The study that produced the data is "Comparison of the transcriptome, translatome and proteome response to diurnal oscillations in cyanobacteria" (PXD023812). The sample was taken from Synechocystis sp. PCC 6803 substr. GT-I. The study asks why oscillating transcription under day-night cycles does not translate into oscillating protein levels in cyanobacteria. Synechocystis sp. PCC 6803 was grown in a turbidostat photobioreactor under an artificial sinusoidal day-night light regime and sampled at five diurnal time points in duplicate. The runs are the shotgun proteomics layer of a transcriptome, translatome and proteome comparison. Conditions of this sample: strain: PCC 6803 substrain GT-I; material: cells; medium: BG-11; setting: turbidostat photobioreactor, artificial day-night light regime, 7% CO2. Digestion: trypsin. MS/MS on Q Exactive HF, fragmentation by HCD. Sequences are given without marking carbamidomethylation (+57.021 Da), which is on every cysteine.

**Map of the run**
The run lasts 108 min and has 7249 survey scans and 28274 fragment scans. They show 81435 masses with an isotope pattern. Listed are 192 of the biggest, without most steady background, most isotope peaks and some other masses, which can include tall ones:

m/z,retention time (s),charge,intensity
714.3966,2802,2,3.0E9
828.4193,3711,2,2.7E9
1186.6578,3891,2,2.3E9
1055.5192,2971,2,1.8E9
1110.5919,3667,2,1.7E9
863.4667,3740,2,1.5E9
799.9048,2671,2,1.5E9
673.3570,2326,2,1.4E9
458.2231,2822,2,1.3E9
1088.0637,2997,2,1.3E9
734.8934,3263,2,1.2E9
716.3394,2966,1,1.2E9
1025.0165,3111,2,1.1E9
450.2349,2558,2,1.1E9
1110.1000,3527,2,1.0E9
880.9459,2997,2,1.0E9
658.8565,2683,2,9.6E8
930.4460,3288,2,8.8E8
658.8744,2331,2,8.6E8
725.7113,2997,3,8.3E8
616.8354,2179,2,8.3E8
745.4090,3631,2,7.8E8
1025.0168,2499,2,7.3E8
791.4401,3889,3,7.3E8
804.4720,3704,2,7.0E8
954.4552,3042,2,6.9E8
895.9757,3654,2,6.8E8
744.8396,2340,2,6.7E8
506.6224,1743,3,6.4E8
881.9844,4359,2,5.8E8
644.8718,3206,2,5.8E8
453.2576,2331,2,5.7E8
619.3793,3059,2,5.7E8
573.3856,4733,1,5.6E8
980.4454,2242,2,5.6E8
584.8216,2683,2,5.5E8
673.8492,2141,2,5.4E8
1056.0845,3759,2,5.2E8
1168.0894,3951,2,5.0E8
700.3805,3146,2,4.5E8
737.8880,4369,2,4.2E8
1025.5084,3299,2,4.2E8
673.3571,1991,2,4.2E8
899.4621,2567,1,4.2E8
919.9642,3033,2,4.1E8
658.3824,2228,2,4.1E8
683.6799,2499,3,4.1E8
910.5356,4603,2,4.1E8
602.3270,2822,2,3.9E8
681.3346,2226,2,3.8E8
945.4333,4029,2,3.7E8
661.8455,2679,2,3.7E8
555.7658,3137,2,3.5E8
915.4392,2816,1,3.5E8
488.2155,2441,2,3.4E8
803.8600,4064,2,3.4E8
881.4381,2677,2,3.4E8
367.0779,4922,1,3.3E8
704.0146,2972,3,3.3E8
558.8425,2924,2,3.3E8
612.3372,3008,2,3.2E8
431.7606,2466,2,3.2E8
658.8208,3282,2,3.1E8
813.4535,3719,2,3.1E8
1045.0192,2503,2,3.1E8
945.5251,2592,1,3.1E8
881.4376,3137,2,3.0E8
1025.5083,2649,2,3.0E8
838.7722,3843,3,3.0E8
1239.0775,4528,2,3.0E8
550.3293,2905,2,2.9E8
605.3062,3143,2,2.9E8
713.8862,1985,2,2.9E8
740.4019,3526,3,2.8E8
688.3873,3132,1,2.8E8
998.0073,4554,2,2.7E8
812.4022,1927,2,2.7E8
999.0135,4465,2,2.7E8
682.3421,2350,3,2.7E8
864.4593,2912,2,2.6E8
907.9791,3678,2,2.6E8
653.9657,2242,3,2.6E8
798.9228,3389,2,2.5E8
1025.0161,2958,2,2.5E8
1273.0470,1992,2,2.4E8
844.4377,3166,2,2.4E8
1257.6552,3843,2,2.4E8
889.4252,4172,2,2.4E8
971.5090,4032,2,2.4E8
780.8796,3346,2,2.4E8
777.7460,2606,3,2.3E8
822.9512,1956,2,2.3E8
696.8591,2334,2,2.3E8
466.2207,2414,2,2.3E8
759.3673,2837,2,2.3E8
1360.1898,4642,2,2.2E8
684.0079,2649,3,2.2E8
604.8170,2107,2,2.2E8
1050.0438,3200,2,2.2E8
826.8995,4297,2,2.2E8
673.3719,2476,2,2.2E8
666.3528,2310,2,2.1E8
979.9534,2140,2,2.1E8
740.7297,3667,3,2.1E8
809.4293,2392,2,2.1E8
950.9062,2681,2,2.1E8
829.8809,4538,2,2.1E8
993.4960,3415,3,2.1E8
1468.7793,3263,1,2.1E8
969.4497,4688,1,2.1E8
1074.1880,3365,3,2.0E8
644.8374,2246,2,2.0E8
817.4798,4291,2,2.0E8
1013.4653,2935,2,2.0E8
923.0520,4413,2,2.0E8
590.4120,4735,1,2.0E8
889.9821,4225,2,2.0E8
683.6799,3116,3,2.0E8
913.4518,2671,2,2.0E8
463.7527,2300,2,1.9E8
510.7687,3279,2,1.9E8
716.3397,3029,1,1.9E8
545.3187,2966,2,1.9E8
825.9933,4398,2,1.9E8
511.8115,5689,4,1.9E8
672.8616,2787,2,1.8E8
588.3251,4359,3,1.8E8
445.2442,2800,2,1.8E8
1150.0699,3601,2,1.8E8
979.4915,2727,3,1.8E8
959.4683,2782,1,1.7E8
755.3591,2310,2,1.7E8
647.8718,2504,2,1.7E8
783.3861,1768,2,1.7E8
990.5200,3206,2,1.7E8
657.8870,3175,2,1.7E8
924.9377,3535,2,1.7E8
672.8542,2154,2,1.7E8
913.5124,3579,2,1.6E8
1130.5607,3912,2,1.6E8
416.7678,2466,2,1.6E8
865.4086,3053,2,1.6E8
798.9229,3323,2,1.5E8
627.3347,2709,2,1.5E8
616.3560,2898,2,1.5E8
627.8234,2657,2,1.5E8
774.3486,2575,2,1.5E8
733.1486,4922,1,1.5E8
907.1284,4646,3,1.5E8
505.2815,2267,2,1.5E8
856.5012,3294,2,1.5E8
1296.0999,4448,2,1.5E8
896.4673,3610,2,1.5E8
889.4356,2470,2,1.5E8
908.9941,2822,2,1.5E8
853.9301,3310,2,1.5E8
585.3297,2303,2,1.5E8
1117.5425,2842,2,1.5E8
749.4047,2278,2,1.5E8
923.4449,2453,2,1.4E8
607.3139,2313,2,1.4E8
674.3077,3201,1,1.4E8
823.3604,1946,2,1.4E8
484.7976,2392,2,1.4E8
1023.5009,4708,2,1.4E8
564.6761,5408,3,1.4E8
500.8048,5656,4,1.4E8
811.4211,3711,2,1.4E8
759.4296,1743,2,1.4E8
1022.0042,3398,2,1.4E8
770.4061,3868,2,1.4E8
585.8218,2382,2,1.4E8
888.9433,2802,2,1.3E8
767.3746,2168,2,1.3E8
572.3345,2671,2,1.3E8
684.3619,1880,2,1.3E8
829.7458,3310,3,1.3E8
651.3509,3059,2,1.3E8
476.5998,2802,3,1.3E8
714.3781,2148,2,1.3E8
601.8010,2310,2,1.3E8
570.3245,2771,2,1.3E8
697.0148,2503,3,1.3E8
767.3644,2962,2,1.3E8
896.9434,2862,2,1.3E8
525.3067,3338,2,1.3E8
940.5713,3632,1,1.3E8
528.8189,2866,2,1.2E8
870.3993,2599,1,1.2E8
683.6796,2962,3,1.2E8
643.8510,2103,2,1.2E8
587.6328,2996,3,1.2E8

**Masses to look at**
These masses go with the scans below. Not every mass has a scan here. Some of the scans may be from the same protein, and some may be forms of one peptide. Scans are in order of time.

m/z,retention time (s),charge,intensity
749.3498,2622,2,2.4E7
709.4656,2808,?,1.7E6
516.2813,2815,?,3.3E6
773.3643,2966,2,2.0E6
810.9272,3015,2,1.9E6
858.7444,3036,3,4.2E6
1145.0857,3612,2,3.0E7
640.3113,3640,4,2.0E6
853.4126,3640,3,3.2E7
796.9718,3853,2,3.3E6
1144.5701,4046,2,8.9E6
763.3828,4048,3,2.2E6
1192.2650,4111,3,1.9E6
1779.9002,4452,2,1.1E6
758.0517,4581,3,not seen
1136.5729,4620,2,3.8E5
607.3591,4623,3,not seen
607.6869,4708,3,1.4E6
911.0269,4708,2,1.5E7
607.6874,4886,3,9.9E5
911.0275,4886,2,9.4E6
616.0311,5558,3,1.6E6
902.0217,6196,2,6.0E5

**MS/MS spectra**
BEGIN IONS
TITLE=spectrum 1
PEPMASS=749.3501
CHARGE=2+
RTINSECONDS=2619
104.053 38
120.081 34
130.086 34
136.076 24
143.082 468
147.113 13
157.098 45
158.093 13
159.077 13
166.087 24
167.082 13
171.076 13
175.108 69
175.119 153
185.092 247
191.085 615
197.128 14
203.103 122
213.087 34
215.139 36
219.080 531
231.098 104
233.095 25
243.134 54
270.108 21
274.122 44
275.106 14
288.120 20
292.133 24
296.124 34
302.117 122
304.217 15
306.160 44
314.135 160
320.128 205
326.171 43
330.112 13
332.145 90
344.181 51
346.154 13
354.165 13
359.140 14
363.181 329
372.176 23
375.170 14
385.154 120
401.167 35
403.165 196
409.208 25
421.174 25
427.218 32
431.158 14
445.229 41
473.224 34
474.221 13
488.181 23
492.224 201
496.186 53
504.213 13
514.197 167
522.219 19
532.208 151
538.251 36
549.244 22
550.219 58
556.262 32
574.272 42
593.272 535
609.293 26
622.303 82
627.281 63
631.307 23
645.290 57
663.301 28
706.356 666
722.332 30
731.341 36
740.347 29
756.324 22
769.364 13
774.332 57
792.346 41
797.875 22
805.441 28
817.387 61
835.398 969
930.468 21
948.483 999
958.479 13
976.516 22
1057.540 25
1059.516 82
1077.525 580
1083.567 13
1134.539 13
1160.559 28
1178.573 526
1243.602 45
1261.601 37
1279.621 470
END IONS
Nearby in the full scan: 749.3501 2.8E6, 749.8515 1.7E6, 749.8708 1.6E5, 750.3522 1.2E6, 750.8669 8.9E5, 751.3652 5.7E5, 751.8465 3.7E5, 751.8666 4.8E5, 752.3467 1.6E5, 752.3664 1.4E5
Call: SMTTELEITEGMR - 99%
Source protein: Chaperonin GroEL 1 (groEL1, Q05972)
Fragment ions:
ion	m/z
y8	948.48
y7	835.40
y6	706.36
a2	191.09
y9	1077.53
y5	593.27
b2	219.08
y10	1178.57
y11	1279.62
y3	363.18
internal TT-H2O	185.09
b3	320.13
y4	492.22
b4-H2O	403.17
internal TTE-H2O	314.14
y1	175.12
b5-H2O	532.21
b3-H2O	302.12
internal TT	203.10
internal TE	231.10
internal TTE	332.15
y9-H2O	1059.52
internal TT-CO	175.11
y7-H2O	817.39
b5	550.22
b7-H2O	774.33
b6-H2O	645.29
internal EL	243.13
internal TEL	344.18
y2	306.16
internal TEL-H2O	326.17
internal TTEL	445.23
b7	792.35
imm M	104.05
y11-H2O	1261.60
internal IT	215.14
internal TE-H2O	213.09
internal TELE	473.22
precursor-H2O^2	740.35
b6	663.30
y10-H2O	1160.56
b4	421.17
internal MT	233.10
a3	292.13
internal ELE	372.18
y11-H2O^2	631.31
internal TEG-H2O	270.11
y8-H2O	930.47
internal TEG	288.12
internal IT-H2O	197.13
internal ELE-H2O	354.17
y1-NH3	158.09
y3-NH3	346.15

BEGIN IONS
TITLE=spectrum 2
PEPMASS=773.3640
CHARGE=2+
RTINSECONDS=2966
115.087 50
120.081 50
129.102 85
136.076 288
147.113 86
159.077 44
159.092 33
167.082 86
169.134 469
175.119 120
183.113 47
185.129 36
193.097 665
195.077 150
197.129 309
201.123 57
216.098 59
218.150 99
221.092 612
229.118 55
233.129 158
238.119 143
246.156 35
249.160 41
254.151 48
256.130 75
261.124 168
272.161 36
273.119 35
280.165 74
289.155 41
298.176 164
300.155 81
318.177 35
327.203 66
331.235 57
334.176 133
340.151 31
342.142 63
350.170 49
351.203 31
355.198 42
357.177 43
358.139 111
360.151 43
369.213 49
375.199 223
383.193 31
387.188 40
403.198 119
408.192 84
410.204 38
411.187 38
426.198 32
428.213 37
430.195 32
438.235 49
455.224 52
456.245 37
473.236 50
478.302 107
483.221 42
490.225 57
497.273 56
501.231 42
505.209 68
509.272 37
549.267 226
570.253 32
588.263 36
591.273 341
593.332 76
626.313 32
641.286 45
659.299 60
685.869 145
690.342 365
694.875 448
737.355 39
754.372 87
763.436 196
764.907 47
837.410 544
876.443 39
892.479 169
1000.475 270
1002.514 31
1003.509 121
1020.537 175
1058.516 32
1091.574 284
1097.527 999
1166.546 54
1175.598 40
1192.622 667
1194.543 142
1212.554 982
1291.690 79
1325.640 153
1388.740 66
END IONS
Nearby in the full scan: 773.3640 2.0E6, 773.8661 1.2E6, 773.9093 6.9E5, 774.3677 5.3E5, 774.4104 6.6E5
Call: GYIS[+27.9949]PYFVTDAER - 90%
Source protein: Chaperonin GroEL 1 (groEL1, Q05972)
Fragment ions:
ion	m/z
y9	1097.53
y10	1212.55
a2	193.10
b2	221.09
y7	837.41
y6	690.34
y5	591.27
imm Y	136.08
y8	1000.48
y9^2	549.27
y3	375.20
internal PY	261.12
internal PY-CO	233.13
y11	1325.64
y10-H2O	1194.54
b3	334.18
y1	175.12
internal PYF	408.19
internal VT	201.12
y4	490.23
internal IS[+27.9949]	229.12
imm F	120.08
internal VT-H2O	183.11
internal VTDA	387.19
y7-H2O^2	410.20

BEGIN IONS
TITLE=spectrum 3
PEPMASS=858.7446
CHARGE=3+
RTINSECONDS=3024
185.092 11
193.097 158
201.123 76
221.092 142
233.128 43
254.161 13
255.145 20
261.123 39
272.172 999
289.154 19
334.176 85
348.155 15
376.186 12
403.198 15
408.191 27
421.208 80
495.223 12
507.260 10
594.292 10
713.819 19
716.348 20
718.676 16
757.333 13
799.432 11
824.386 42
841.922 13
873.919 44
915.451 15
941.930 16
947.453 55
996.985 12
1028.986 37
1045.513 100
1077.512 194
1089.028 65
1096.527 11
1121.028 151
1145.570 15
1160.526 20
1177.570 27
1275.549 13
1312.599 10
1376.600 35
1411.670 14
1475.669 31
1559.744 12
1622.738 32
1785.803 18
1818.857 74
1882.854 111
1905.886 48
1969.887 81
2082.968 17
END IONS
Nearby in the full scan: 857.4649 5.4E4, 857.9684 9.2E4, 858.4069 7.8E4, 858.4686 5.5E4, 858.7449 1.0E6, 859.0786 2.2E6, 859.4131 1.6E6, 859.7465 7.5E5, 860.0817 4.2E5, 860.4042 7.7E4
Call: GYISPYFVTDAERM[+15.9949]EAVLEDPR - 90%
Source protein: Chaperonin GroEL 1 (groEL1, Q05972)
Fragment ions:
ion	m/z
y2	272.17
y18^2	1077.51
a2	193.10
y19^2	1121.03
b2	221.09
y18-CH4SO^2	1045.51
b3	334.18
b4	421.21
internal IS	201.12
y19-CH4SO^2	1089.03
y16^2	947.45
y15^2	873.92
internal PY-CO	233.13
y14^2	824.39
internal PY	261.12
y17^2	1028.99
internal PYF	408.19
y20^2	1177.57
y12^2	716.35
y2-NH3	255.15
b4-H2O	403.20
internal SPY	348.16
y16-CH4SO^2	915.45
y20-CH4SO^2	1145.57
y15-CH4SO^2	841.92
y2-H2O	254.16
internal SPYF	495.22
y17-CH4SO^2	996.99
y7	799.43
internal SP	185.09
internal PYFV	507.26

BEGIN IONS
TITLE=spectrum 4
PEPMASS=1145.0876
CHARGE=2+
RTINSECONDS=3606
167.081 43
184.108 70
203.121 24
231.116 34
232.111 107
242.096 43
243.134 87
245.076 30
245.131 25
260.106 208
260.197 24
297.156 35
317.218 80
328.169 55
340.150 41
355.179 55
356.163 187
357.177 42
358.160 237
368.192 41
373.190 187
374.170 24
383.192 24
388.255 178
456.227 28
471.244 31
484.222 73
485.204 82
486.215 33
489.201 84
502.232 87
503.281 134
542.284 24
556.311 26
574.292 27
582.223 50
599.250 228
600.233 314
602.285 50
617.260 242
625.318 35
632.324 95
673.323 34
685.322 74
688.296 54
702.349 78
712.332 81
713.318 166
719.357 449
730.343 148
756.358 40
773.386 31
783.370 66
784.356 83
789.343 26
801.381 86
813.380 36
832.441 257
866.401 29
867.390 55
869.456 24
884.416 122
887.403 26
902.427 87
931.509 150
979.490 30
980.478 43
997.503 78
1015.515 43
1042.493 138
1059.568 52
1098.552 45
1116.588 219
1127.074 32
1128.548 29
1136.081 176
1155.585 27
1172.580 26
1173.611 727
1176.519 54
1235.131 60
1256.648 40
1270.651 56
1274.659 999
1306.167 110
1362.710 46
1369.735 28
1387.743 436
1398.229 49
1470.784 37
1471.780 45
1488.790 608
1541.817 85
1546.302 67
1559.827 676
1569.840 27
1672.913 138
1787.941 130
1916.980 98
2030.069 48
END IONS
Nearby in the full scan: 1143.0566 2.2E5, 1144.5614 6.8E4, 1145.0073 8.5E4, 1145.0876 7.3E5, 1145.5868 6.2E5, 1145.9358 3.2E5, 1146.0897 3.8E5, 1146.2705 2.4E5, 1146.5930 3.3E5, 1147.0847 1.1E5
Call: QMLEDIATLTGGQVISEDAGLK - 99%
Source protein: Chaperonin GroEL 1 (groEL1, Q05972)
Fragment ions:
ion	m/z
y13	1274.66
y12	1173.61
y16	1559.83
y15	1488.79
y7	719.36
y14	1387.74
b5-NH3	600.23
y8	832.44
b5	617.26
internal LED	358.16
b5-H2O	599.25
y11	1116.59
b2	260.11
b3-NH3	356.16
b3	373.19
y4	388.26
precursor-H2O^2	1136.08
b6-NH3	713.32
y9	931.51
b6	730.34
y17	1672.91
y5	503.28
y18	1787.94
b8-H2O	884.42
a2	232.11
y19	1916.98
y6	632.32
b8	902.43
b4	502.23
internal LE	243.13
b7	801.38
y16-H2O	1541.82
internal MLED	489.20
b7-NH3	784.36
b4-NH3	485.20
b6-H2O	712.33
y3	317.22
a6	702.35
b9-H2O	997.50
b4-H2O	484.22
b7-H2O	783.37
b3-H2O	355.18
y10	1059.57
y20	2030.07
b10-H2O	1098.55
y15-H2O M+1	1471.78
b9	1015.52
b2-H2O	242.10
internal DAGL	357.18
internal LED-H2O	340.15
y13-H2O	1256.65
y15-H2O	1470.78
a7	773.39
internal LEDI	471.24
internal ED	245.08
y14-H2O	1369.74
internal ML	245.13
y2	260.20

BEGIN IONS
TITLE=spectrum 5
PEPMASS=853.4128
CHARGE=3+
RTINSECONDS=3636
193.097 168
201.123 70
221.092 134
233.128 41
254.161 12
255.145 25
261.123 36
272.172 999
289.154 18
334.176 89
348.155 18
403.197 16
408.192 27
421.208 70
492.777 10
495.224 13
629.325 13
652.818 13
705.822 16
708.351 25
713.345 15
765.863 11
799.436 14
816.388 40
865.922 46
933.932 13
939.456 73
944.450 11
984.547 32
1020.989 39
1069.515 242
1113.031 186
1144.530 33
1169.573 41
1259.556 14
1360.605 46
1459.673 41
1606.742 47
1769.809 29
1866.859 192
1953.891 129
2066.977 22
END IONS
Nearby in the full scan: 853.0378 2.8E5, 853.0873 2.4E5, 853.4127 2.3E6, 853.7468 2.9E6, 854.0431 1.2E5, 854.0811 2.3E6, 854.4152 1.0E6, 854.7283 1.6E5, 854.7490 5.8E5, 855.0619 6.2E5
Against scan 3, the neutral mass is about 16.00 Da lighter. Recurring here: that scan's b2, b3, b4, y2 and y7. Shifted by that mass, divided by the ion's charge: that scan's y12^2 to 708.35, y14^2 to 816.39, y15^2 to 865.92, y16^2 to 939.46, y17^2 to 1020.99.
Call: GYISPYFVTDAERMEAVLEDPR - 99%
Source protein: Chaperonin GroEL 1 (groEL1, Q05972)
Fragment ions:
ion	m/z
y2	272.17
y18^2	1069.52
y19^2	1113.03
a2	193.10
b2	221.09
b3	334.18
y16^2	939.46
internal IS	201.12
b4	421.21
y15^2	865.92
y20^2	1169.57
internal PY-CO	233.13
y14^2	816.39
y17^2	1020.99
internal PY	261.12
internal PYF	408.19
y12^2	708.35
y2-NH3	255.15
internal SPY	348.16
b4-H2O	403.20
y7	799.44
internal SPYF	495.22
y5	629.33
y2-H2O	254.16
y13^2	765.86

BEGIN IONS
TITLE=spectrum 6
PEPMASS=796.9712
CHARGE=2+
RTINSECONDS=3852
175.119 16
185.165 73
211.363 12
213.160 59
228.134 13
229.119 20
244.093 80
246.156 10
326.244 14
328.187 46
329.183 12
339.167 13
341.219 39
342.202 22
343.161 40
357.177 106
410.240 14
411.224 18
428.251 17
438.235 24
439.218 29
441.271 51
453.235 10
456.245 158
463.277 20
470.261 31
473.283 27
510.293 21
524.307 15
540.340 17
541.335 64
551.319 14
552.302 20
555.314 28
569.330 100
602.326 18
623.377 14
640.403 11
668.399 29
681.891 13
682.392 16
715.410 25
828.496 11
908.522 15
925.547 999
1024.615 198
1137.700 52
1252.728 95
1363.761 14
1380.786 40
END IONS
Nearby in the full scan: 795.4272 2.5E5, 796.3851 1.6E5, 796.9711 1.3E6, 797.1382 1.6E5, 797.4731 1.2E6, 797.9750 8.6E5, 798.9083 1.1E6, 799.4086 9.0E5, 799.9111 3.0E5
Call: LVQDLVPILEQVAR - 99%
Source protein: Chaperonin GroEL 1 (groEL1, Q05972)
Fragment ions:
ion	m/z
y8	925.55
y9	1024.62
b4	456.25
internal QDL	357.18
b5	569.33
y11	1252.73
internal QD	244.09
a2	185.17
a5	541.34
b2	213.16
y10	1137.70
internal DLV	328.19
internal VQD	343.16
y12	1380.79
b3	341.22
internal LEQV	470.26
b4-NH3	439.22
b6	668.40
y4	473.28
y6	715.41
b4-H2O	438.24
internal DL	229.12
b5-NH3	552.30
y8^2	463.28
y5	602.33
a4	428.25
y12-H2O^2 M+1	682.39
y1	175.12
y8-NH3	908.52
b5-H2O	551.32
y12-NH3	1363.76
y12-H2O^2	681.89
internal VQ	228.13
a6	640.40
y7	828.50
y2	246.16

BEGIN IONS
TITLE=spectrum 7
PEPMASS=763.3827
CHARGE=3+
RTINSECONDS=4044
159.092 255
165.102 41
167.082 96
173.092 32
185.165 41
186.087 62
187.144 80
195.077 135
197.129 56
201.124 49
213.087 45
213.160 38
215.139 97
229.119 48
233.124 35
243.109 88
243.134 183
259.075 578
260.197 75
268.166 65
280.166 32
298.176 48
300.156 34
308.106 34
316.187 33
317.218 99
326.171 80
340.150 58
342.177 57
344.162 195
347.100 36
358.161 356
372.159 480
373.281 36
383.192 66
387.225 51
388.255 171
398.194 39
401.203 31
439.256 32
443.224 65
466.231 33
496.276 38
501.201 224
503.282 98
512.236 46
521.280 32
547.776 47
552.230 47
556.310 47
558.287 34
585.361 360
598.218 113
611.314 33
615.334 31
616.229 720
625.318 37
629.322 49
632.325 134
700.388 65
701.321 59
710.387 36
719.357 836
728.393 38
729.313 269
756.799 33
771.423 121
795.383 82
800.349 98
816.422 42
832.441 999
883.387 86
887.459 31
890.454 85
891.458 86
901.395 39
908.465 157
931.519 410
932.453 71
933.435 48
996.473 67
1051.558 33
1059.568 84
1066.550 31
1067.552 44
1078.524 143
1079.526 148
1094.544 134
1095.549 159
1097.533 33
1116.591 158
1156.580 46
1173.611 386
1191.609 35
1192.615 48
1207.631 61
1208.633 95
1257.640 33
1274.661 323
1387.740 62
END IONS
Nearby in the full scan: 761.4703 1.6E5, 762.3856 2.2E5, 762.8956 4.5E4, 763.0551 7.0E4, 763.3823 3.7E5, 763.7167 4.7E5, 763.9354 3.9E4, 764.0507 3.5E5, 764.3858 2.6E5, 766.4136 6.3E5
Against scan 4, the neutral mass is about 1.03 Da lighter. The peaks in common include that scan's y6, y7, y8, y10, y11, y12, y13 and y14. Moved by the same mass: that scan's b2 to 259.08, b3 to 372.16, b4 to 501.20, b5 to 616.23, b6 to 729.31.
Call: [-17.0265]-QM[+15.9949]LEDIATLTGGQVISEDAGLK - 99%
Source protein: Chaperonin GroEL 1 (groEL1, Q05972)
Fragment ions:
ion	m/z
y8	832.44
y7	719.36
b5	616.23
b2	259.08
b3	372.16
y12	1173.61
internal LED	358.16
y13	1274.66
b6	729.31
b4	501.20
a3	344.16
internal LE	243.13
y4	388.26
y11	1116.59
b2-CH4SO	195.08
y6	632.33
b5-H2O	598.22
y3	317.22
y5	503.28
b7	800.35
internal TL	215.14
internal GGQ	243.11
b8-H2O	883.39
y10	1059.57
internal TL-CO	187.14
y2	260.20
b9-H2O	996.47
internal GQ	186.09
y14	1387.74
a6	701.32
internal LED-H2O	340.15
internal GGQV	342.18
internal TL-H2O	197.13
internal ATLT	387.23
y13-NH3^2	629.32
internal IS	201.12
internal TLT-H2O	298.18
internal DI	229.12
b5-CH4SO	552.23
y12-NH3	1156.58
internal VI-CO	185.17
b8	901.40
internal VI	213.16
internal DIA	300.16
y13-NH3	1257.64
internal TLT	316.19
internal AT	173.09
y10-H2O^2	521.28
internal DIAT	401.20

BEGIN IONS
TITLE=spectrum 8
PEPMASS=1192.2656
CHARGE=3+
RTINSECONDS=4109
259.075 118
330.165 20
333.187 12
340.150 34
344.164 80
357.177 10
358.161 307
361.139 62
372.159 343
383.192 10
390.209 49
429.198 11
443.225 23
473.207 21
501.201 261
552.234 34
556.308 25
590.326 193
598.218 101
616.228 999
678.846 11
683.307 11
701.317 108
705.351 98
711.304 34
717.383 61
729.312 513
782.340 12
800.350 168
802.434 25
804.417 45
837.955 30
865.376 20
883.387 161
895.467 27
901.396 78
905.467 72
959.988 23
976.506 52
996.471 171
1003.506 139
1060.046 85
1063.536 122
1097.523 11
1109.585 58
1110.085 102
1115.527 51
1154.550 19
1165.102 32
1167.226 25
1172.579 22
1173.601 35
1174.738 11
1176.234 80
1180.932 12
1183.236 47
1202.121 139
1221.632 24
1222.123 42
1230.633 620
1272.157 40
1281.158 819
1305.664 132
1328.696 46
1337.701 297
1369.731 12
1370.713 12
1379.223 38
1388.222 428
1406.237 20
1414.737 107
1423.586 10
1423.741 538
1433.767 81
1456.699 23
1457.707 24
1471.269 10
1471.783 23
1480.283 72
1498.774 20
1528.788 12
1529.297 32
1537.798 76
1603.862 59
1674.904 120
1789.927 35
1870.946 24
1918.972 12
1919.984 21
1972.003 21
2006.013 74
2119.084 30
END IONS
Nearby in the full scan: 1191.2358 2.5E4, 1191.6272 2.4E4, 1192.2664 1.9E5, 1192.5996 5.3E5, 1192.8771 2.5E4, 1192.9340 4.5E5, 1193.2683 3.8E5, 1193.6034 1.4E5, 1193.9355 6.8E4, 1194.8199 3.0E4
Against scan 7, this peptide measures about 1286.65 Da heavier. Recurring here: that scan's b2, b3, b4, b5, b6, b7 and b8. Shifted by that mass: scan 7's y3 to 1603.86 (y16 here), y4 to 1674.90 (y17 here), y5 to 1789.93 (y18 here), y6 to 1918.97 (y19 here), y7 to 2006.01 (y20 here).
Call: [-17.0265]-QM[+15.9949]LEDIATLTGGQVISEDAGLKLESATVDSLGSAR - 99%
Source protein: Chaperonin GroEL 1 (groEL1, Q05972)
Fragment ions:
ion	m/z
b5	616.23
y26^2	1281.16
y25^2	1230.63
y29^2	1423.74
b6	729.31
y28^2	1388.22
b3	372.16
internal LED	358.16
y27^2	1337.70
b4	501.20
y6	590.33
b9-H2O	996.47
b7	800.35
b8-H2O	883.39
y24^2	1202.12
y20^2	1003.51
y13	1305.66
y11	1063.54
y17	1674.90
b2	259.08
a6	701.32
y29-H2O^2	1414.74
y22^2 M+1	1110.09
b5-H2O	598.22
y7	705.35
y21^2	1060.05
y14	1433.77
a3	344.16
b8	901.40
y31^2	1537.80
y20	2006.01
y9	905.47
y30^2	1480.28
y14^2	717.38
y16	1603.86
y22^2	1109.59
y10	976.51
b10	1115.53
y4	390.21
y27-H2O^2	1328.70
y8	804.42
y25-NH3^2	1222.12
y26-H2O^2	1272.16
y28-H2O^2	1379.22
y18	1789.93
y23^2	1173.60
internal LED-H2O	340.15
b5-CH4SO	552.23
b6-H2O	711.30
y23-NH3^2	1165.10
y31-H2O^2 M+1	1529.30
y17^2	837.96
y21	2119.08
y18^2	895.47
y16^2	802.43
b14 M+1	1457.71
y25-H2O^2	1221.63
b14	1456.70
y19^2	959.99
y30-H2O^2 M+1	1471.78
a4	473.21
y19 M+1	1919.98
internal ISE	330.17
b11-H2O	1154.55
y3	333.19
b7-H2O	782.34
y31-H2O^2	1528.79
y19	1918.97
b10-H2O	1097.52
internal EDIA	429.20
y30-H2O^2	1471.27
internal DAGL	357.18

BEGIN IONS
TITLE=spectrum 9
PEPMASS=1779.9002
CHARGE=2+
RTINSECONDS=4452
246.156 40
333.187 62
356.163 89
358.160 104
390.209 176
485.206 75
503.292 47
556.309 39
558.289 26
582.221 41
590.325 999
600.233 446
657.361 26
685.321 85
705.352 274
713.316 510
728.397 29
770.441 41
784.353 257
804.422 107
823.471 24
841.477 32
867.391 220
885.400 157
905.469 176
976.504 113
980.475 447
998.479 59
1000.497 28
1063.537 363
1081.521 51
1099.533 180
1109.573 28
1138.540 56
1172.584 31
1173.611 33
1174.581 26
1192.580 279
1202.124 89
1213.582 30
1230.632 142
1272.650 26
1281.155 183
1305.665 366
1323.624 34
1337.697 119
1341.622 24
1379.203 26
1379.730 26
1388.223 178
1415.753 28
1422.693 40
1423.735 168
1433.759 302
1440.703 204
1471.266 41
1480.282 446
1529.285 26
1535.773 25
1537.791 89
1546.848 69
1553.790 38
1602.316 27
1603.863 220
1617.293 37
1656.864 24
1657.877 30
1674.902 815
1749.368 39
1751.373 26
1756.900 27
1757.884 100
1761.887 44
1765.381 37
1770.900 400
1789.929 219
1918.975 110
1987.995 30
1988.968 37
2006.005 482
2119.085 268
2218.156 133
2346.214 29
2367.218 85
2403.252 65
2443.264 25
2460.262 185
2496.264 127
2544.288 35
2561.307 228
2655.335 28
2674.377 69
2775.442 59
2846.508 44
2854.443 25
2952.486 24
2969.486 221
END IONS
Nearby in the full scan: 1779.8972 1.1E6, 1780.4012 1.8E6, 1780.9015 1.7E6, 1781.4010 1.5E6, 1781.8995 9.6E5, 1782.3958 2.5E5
Compared with scan 8, the neutral mass is about 15.99 Da lighter. Shared peaks include that scan's y24^2, y25^2, y26^2, y27^2, y28^2, y29^2, y30^2 and y31^2. Shifted by that mass: that scan's b3 to 356.16, b4 to 485.21, b5 to 600.23, b6 to 713.32, b7 to 784.35.
Call: [-17.0265]-QMLEDIATLTGGQVISEDAGLKLESATVDSLGSAR - 99%
Source protein: Chaperonin GroEL 1 (groEL1, Q05972)
Fragment ions:
ion	m/z
y6	590.33
y17	1674.90
b6	713.32
y20	2006.01
b9-H2O	980.48
b5	600.23
y30^2	1480.28
precursor-H2O^2	1770.90
y13	1305.67
y11	1063.54
y14	1433.76
y12	1192.58
y7	705.35
y21	2119.09
b7	784.35
y26	2561.31
b29	2969.49
b8-H2O	867.39
y16	1603.86
y18	1789.93
b14	1440.70
y25	2460.26
y26^2	1281.16
b10	1099.53
y28^2	1388.22
y4	390.21
y9	905.47
y29^2	1423.74
b8	885.40
y25^2	1230.63
y22	2218.16
b24	2496.26
y27^2	1337.70
y10	976.50
y19	1918.98
y8	804.42
internal LED	358.16
b3	356.16
y31^2	1537.79
y24^2	1202.12
a6	685.32
b23	2367.22
b4	485.21
y15	1546.85
y27	2674.38
y24	2403.25
y3	333.19
y28	2775.44
b9	998.48
b11-H2O	1138.54
b10-H2O	1081.52
y5	503.29
y30-H2O^2	1471.27
b5-H2O	582.22
y2	246.16
b14-H2O	1422.69
b15	1553.79
y20-NH3	1988.97
y26-NH3	2544.29
b13-H2O	1323.62
y23^2	1173.61
y20-H2O	1988.00
y17-NH3	1657.88
b12	1213.58
y23	2346.21
y22^2	1109.57
y14-H2O	1415.75
y32^2	1602.32
y26-NH3^2	1272.65
y31-NH3^2	1529.29
b15-H2O	1535.77
b28	2854.44

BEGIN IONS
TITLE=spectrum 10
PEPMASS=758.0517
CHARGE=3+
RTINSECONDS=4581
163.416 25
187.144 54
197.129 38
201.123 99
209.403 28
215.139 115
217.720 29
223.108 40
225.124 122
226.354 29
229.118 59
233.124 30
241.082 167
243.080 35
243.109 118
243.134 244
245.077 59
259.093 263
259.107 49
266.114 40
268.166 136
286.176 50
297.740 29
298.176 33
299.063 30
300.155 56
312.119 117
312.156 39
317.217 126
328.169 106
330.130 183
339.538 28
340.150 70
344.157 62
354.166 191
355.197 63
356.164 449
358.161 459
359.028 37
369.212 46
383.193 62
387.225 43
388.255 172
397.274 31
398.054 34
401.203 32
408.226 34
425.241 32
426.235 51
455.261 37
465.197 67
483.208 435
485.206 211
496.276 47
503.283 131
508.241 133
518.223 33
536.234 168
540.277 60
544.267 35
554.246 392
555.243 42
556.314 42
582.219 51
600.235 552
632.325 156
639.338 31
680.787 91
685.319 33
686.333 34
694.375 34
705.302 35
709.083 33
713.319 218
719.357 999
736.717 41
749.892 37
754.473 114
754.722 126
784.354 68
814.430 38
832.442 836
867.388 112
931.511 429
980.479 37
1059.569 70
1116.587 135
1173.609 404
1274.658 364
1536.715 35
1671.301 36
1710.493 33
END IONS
Against scan 7, this peptide measures about 15.99 Da lighter. Shared peaks include scan 7's y5, y6, y7, y8, y10, y11, y12 and y13. Moved by the same mass: scan 7's b2 to 243.08, b3 to 356.16, b4 to 485.21, b5 to 600.24, b6 to 713.32.
Call: [-17.0265]-QMLEDIATLTGGQVISEDAGLK - 99%
Source protein: Chaperonin GroEL 1 (groEL1, Q05972)
Fragment ions:
ion	m/z
y7	719.36
y8	832.44
b5	600.24
internal LED	358.16
b3	356.16
y9	931.51
y12	1173.61
y13	1274.66
internal LE	243.13
b6	713.32
b4	485.21
y4	388.26
y6	632.33
internal IAT-H2O	268.17
y11	1116.59
y5	503.28
y3	317.22
internal LE-H2O	225.12
internal GGQ	243.11
internal TL	215.14
b8-H2O	867.39
a3	328.17
internal IS	201.12
internal LED-H2O	340.15
y10	1059.57
b7	784.35
internal TGGQ	344.16
internal DI	229.12
internal ED	245.08
internal DIA	300.16
internal TL-CO	187.14
b5-H2O	582.22
internal IAT	286.18
internal ATLT	387.23
internal TL-H2O	197.13
y8-H2O	814.43
b9-H2O	980.48
b2	243.08
y14^2	694.38
a6	685.32
internal DIAT	401.20

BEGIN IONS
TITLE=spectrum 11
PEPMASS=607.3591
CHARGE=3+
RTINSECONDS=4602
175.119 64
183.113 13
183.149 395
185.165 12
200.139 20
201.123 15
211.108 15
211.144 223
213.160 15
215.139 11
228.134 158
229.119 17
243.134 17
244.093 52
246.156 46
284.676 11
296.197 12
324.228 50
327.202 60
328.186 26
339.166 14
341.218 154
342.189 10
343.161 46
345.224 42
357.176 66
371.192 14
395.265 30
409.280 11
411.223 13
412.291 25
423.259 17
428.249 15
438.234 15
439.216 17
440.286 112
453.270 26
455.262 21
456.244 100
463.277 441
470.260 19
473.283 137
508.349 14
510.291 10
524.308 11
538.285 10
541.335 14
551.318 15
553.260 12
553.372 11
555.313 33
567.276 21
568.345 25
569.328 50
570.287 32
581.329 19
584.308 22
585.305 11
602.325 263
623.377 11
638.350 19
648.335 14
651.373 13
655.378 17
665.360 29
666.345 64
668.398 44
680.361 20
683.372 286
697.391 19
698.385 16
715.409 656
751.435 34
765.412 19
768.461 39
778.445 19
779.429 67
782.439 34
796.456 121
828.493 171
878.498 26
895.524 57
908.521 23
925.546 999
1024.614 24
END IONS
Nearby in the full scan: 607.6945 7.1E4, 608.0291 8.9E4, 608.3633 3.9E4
Compared with scan 6, this peptide measures about 227.13 Da heavier. Recurring here: scan 6's y2, y4, y5, y6, y7, y8, y8^2 and y9. Shifted by that mass: that scan's b2 to 440.29 (b4 here), b3 to 568.35 (b5 here), b4 to 683.37 (b6 here), b5 to 796.46 (b7 here), b6 to 895.52 (b8 here).
Call: INLVQDLVPILEQVAR - 99%
Source protein: Chaperonin GroEL 1 (groEL1, Q05972)
Fragment ions:
ion	m/z
y8	925.55
y6	715.41
y8^2	463.28
internal PI-CO	183.15
b6	683.37
y5	602.33
internal PI	211.14
y7	828.49
b2	228.13
b3	341.22
y4	473.28
b7	796.46
b4	440.29
internal LVQD	456.24
b7-NH3	779.43
internal QDL	357.18
y1	175.12
b6-NH3	666.35
internal NLV	327.20
b8	895.52
internal QD	244.09
internal PIL	324.23
internal VQD	343.16
y2	246.16
y3	345.22
a7	768.46
b6-H2O	665.36
internal PILE	453.27
internal DLV	328.19
b8-NH3	878.50
b5	568.35
a4	412.29
y9	1024.61
y8-NH3	908.52
y5-H2O	584.31
internal NLVQ	455.26
a2	200.14
b7-H2O	778.45
internal PILEQ	581.33
internal LEQV	470.26
b4-NH3	423.26
a6	655.38
internal DL	229.12
internal LE	243.13
y6-NH3	698.39
b5-NH3	551.32
internal LV	213.16
internal DL-CO	201.12
b2-NH3	211.11
internal LEQ	371.19
internal LV-CO	185.17
internal LE-CO	215.14
y5-NH3	585.31

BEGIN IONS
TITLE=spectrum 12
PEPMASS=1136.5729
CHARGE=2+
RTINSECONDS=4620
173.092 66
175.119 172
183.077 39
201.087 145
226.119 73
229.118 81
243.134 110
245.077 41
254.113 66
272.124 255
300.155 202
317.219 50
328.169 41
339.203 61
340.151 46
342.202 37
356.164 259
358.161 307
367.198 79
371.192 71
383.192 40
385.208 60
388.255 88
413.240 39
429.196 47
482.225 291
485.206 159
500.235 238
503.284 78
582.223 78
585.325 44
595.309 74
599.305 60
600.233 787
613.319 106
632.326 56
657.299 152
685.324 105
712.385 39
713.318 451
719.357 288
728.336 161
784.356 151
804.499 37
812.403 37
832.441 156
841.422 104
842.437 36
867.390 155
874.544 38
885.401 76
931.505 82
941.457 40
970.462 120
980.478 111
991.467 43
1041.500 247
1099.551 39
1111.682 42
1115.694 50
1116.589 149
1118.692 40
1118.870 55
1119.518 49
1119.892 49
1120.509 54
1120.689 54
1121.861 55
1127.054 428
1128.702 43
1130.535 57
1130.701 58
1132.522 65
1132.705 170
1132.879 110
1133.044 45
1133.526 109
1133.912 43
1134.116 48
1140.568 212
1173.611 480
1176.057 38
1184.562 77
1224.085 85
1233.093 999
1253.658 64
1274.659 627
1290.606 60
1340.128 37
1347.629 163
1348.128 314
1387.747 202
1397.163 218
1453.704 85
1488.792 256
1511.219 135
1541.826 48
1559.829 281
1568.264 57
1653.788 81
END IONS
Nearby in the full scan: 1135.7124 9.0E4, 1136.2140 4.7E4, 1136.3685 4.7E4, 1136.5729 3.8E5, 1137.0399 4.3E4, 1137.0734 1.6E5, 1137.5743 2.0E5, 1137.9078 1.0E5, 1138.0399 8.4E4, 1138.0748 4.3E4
The same neutral mass as scan 10, in a different charge state. The peaks in common include that scan's y5, y6, y7, y8, y9, y11, y12 and y13.
Call: [-17.0265]-QMLEDIATLTGGQVISEDAGLK - 99%
Source protein: Chaperonin GroEL 1 (groEL1, Q05972)
Fragment ions:
ion	m/z
b5	600.23
y13	1274.66
y12	1173.61
b6	713.32
internal LED	358.16
y7	719.36
y16	1559.83
b3	356.16
y15	1488.79
y14	1387.75
internal DIA	300.16
b4	485.21
y8	832.44
b8-H2O	867.39
b7	784.36
y11	1116.59
b9-H2O	980.48
a6	685.32
y4	388.26
y9	931.51
y5	503.28
b5-H2O	582.22
b8	885.40
y6	632.33
y3	317.22
y16-H2O	1541.83
internal EDIA	429.20
internal LED-H2O	340.15
a3	328.17

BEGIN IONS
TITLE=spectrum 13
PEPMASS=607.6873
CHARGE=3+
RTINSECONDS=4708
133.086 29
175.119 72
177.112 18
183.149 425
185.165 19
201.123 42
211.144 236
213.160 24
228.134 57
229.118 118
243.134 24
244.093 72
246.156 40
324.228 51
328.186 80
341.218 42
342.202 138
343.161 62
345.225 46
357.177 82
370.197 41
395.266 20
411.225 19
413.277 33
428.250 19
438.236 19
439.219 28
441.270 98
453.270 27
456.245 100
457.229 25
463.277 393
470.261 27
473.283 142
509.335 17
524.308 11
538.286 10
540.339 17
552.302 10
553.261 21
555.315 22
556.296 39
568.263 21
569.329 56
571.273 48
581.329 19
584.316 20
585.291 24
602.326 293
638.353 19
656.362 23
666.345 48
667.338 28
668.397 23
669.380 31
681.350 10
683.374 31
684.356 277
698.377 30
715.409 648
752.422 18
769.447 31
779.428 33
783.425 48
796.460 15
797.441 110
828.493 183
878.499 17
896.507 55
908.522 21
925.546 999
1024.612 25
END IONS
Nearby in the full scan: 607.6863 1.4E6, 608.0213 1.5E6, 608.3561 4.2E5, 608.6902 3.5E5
Compared with scan 11, this peptide measures about 0.98 Da heavier. Recurring here: scan 11's y3, y4, y5, y6, y7, y8, y8^2 and y9. Shifted by that mass: that scan's b2 to 229.12, b3 to 342.20, b4 to 441.27, b5 to 569.33, b6 to 684.36.
Call: IN[+0.9840]LVQDLVPILEQVAR - 98%
Source protein: Chaperonin GroEL 1 (groEL1, Q05972)
Fragment ions:
ion	m/z
y8	925.55
y6	715.41
internal PI-CO	183.15
y8^2	463.28
y5	602.33
b6	684.36
internal PI	211.14
y7	828.49
y4	473.28
b3	342.20
b2	229.12
b7	797.44
internal N[+0.9840]LVQ	456.25
b4	441.27
internal QDL	357.18
internal N[+0.9840]LV	328.19
internal QD	244.09
y1	175.12
internal VQD	343.16
internal VQ	228.13
b5	569.33
b8	896.51
internal PIL	324.23
b6-H2O	666.35
y3	345.23
internal LVQ	341.22
a2	201.12
y2	246.16
b7-H2O	779.43
a4	413.28
a7	769.45
y6-NH3	698.38
internal PILE	453.27
internal LEQV	470.26
y9	1024.61
internal LE	243.13
internal LV	213.16
a6	656.36
y8-NH3	908.52
y5-H2O	584.32
internal LV-CO	185.17
internal PILEQ	581.33
b8-H2O	878.50
b5-NH3	552.30

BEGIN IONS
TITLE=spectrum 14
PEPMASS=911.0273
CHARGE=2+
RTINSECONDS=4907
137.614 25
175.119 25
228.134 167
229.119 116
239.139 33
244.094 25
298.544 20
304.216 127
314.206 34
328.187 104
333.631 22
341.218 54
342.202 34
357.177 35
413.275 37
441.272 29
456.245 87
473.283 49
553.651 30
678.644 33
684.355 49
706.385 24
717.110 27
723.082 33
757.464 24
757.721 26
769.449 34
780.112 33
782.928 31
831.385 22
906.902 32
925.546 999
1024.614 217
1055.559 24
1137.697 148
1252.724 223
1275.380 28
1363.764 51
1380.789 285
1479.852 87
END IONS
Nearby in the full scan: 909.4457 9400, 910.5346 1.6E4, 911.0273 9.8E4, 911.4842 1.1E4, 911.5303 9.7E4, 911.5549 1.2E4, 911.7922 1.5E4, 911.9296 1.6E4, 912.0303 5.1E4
The same neutral mass as scan 13, at another charge, but 3 min later. The peaks in common include scan 13's b2, b3, b4, b6, y1, y4, y8 and y9.
Call: IN[+0.9840]LVQDLVPILEQVAR - 95%
Source protein: Chaperonin GroEL 1 (groEL1, Q05972)
Fragment ions:
ion	m/z
y8	925.55
y12	1380.79
y11	1252.72
y9	1024.61
internal VQ	228.13
y10	1137.70
b2	229.12
internal N[+0.9840]LV	328.19
y13	1479.85
internal N[+0.9840]LVQ	456.25
internal LVQ	341.22
y12-NH3	1363.76
b6	684.36
y4	473.28
a4	413.28
internal QDL	357.18
a3	314.21
b3	342.20
b4	441.27
internal QD	244.09
y1	175.12

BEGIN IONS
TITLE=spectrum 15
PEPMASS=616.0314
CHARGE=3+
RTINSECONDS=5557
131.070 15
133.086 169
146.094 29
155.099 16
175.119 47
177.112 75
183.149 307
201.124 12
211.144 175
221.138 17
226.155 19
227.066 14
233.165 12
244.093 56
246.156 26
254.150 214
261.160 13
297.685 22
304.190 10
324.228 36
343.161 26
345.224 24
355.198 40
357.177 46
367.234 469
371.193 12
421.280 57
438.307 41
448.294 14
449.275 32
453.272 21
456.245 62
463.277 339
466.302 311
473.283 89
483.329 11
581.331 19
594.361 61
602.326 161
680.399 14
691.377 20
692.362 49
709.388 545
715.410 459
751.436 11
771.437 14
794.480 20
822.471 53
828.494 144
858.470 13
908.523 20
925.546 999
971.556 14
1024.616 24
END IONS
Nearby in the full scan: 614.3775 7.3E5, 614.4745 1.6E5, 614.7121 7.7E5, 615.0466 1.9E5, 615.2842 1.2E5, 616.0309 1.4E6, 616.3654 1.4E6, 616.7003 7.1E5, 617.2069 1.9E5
Against scan 11, this peptide measures about 26.02 Da heavier. Shared peaks include that scan's y3, y4, y5, y6, y7, y8, y8^2 and y9. Shifted by that mass: that scan's b2 to 254.15, b3 to 367.23, b4 to 466.30, b5 to 594.36, b6 to 709.39.
Call: [+26.0157]-INLVQDLVPILEQVAR - 90%
Source protein: Chaperonin GroEL 1 (groEL1, Q05972)
Fragment ions:
ion	m/z
y8	925.55
b6	709.39
b3	367.23
y6	715.41
y8^2	463.28
b4	466.30
internal PI-CO	183.15
b2	254.15
internal PI	211.14
y5	602.33
y7	828.49
y4	473.28
internal LVQD	456.25
b5	594.36
internal QD	244.09
b7	822.47
b6-NH3	692.36
y1	175.12
internal QDL	357.18
a4	438.31
internal PIL	324.23
b4-NH3	449.28
internal VQD	343.16
y2	246.16
y3	345.22
y9	1024.62
internal PILE	453.27
b6-H2O	691.38
y8-NH3	908.52
a7	794.48
a2	226.16
internal PILEQ	581.33
b4-H2O	448.29
internal PILEQV	680.40
internal LEQ	371.19

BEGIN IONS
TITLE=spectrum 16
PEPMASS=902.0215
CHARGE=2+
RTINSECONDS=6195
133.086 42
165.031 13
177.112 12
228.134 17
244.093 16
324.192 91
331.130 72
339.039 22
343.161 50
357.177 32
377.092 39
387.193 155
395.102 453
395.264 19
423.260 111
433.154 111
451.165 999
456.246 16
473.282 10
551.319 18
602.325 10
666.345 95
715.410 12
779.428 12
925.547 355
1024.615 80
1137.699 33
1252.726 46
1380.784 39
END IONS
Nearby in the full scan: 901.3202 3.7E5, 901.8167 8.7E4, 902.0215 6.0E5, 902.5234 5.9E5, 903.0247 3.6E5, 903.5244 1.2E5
Call: IN[-17.0265]LVQDLVPILEQVAR - 50%
Source protein: Chaperonin GroEL 1 (groEL1, Q05972), if the peptide is right
Fragment ions:
ion	m/z
y8	925.55
b4	423.26
b6	666.35
b3	324.19
y9	1024.62
internal VQD	343.16
y11	1252.73
y12	1380.78
y10	1137.70
internal QDL	357.18
a4	395.26
b5	551.32
internal LVQD	456.25
b7	779.43
y6	715.41
y4	473.28
y5	602.33

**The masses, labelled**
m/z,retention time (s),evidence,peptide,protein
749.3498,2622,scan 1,SMTTELEITEGMR,groEL1
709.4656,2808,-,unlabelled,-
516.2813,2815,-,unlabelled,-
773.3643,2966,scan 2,GYIS[+27.9949]PYFVTDAER,groEL1
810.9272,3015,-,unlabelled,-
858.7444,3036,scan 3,GYISPYFVTDAERM[+15.9949]EAVLEDPR,groEL1
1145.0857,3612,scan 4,QMLEDIATLTGGQVISEDAGLK,groEL1
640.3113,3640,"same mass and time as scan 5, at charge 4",GYISPYFVTDAERMEAVLEDPR,groEL1
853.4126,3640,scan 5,GYISPYFVTDAERMEAVLEDPR,groEL1
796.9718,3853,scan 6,LVQDLVPILEQVAR,groEL1
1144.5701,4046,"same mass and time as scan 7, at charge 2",[-17.0265]-QM[+15.9949]LEDIATLTGGQVISEDAGLK,groEL1
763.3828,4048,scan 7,[-17.0265]-QM[+15.9949]LEDIATLTGGQVISEDAGLK,groEL1
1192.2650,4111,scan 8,[-17.0265]-QM[+15.9949]LEDIATLTGGQVISEDAGLKLESATVDSLGSAR,groEL1
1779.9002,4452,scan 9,[-17.0265]-QMLEDIATLTGGQVISEDAGLKLESATVDSLGSAR,groEL1
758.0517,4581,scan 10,[-17.0265]-QMLEDIATLTGGQVISEDAGLK,groEL1
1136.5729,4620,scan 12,[-17.0265]-QMLEDIATLTGGQVISEDAGLK,groEL1
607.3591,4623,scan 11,INLVQDLVPILEQVAR,groEL1
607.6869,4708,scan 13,IN[+0.9840]LVQDLVPILEQVAR,groEL1
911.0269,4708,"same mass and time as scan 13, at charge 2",IN[+0.9840]LVQDLVPILEQVAR,groEL1
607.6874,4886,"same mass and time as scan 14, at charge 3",IN[+0.9840]LVQDLVPILEQVAR,groEL1
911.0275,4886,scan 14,IN[+0.9840]LVQDLVPILEQVAR,groEL1
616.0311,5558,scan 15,[+26.0157]-INLVQDLVPILEQVAR,groEL1
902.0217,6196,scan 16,IN[-17.0265]LVQDLVPILEQVAR (only a guess),"groEL1, if the peptide is right"

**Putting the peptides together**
- Scans 1, 2, 3, 4, 5, 6, 7, 8, 9, 10, 11, 12, 13, 14 and 15: 7 peptides of Chaperonin GroEL 1 (groEL1, Q05972). These scans cover residues 181-193, 197-218, 226-241 and 286-320 of its 541 residues. Scan 16 may belong here too.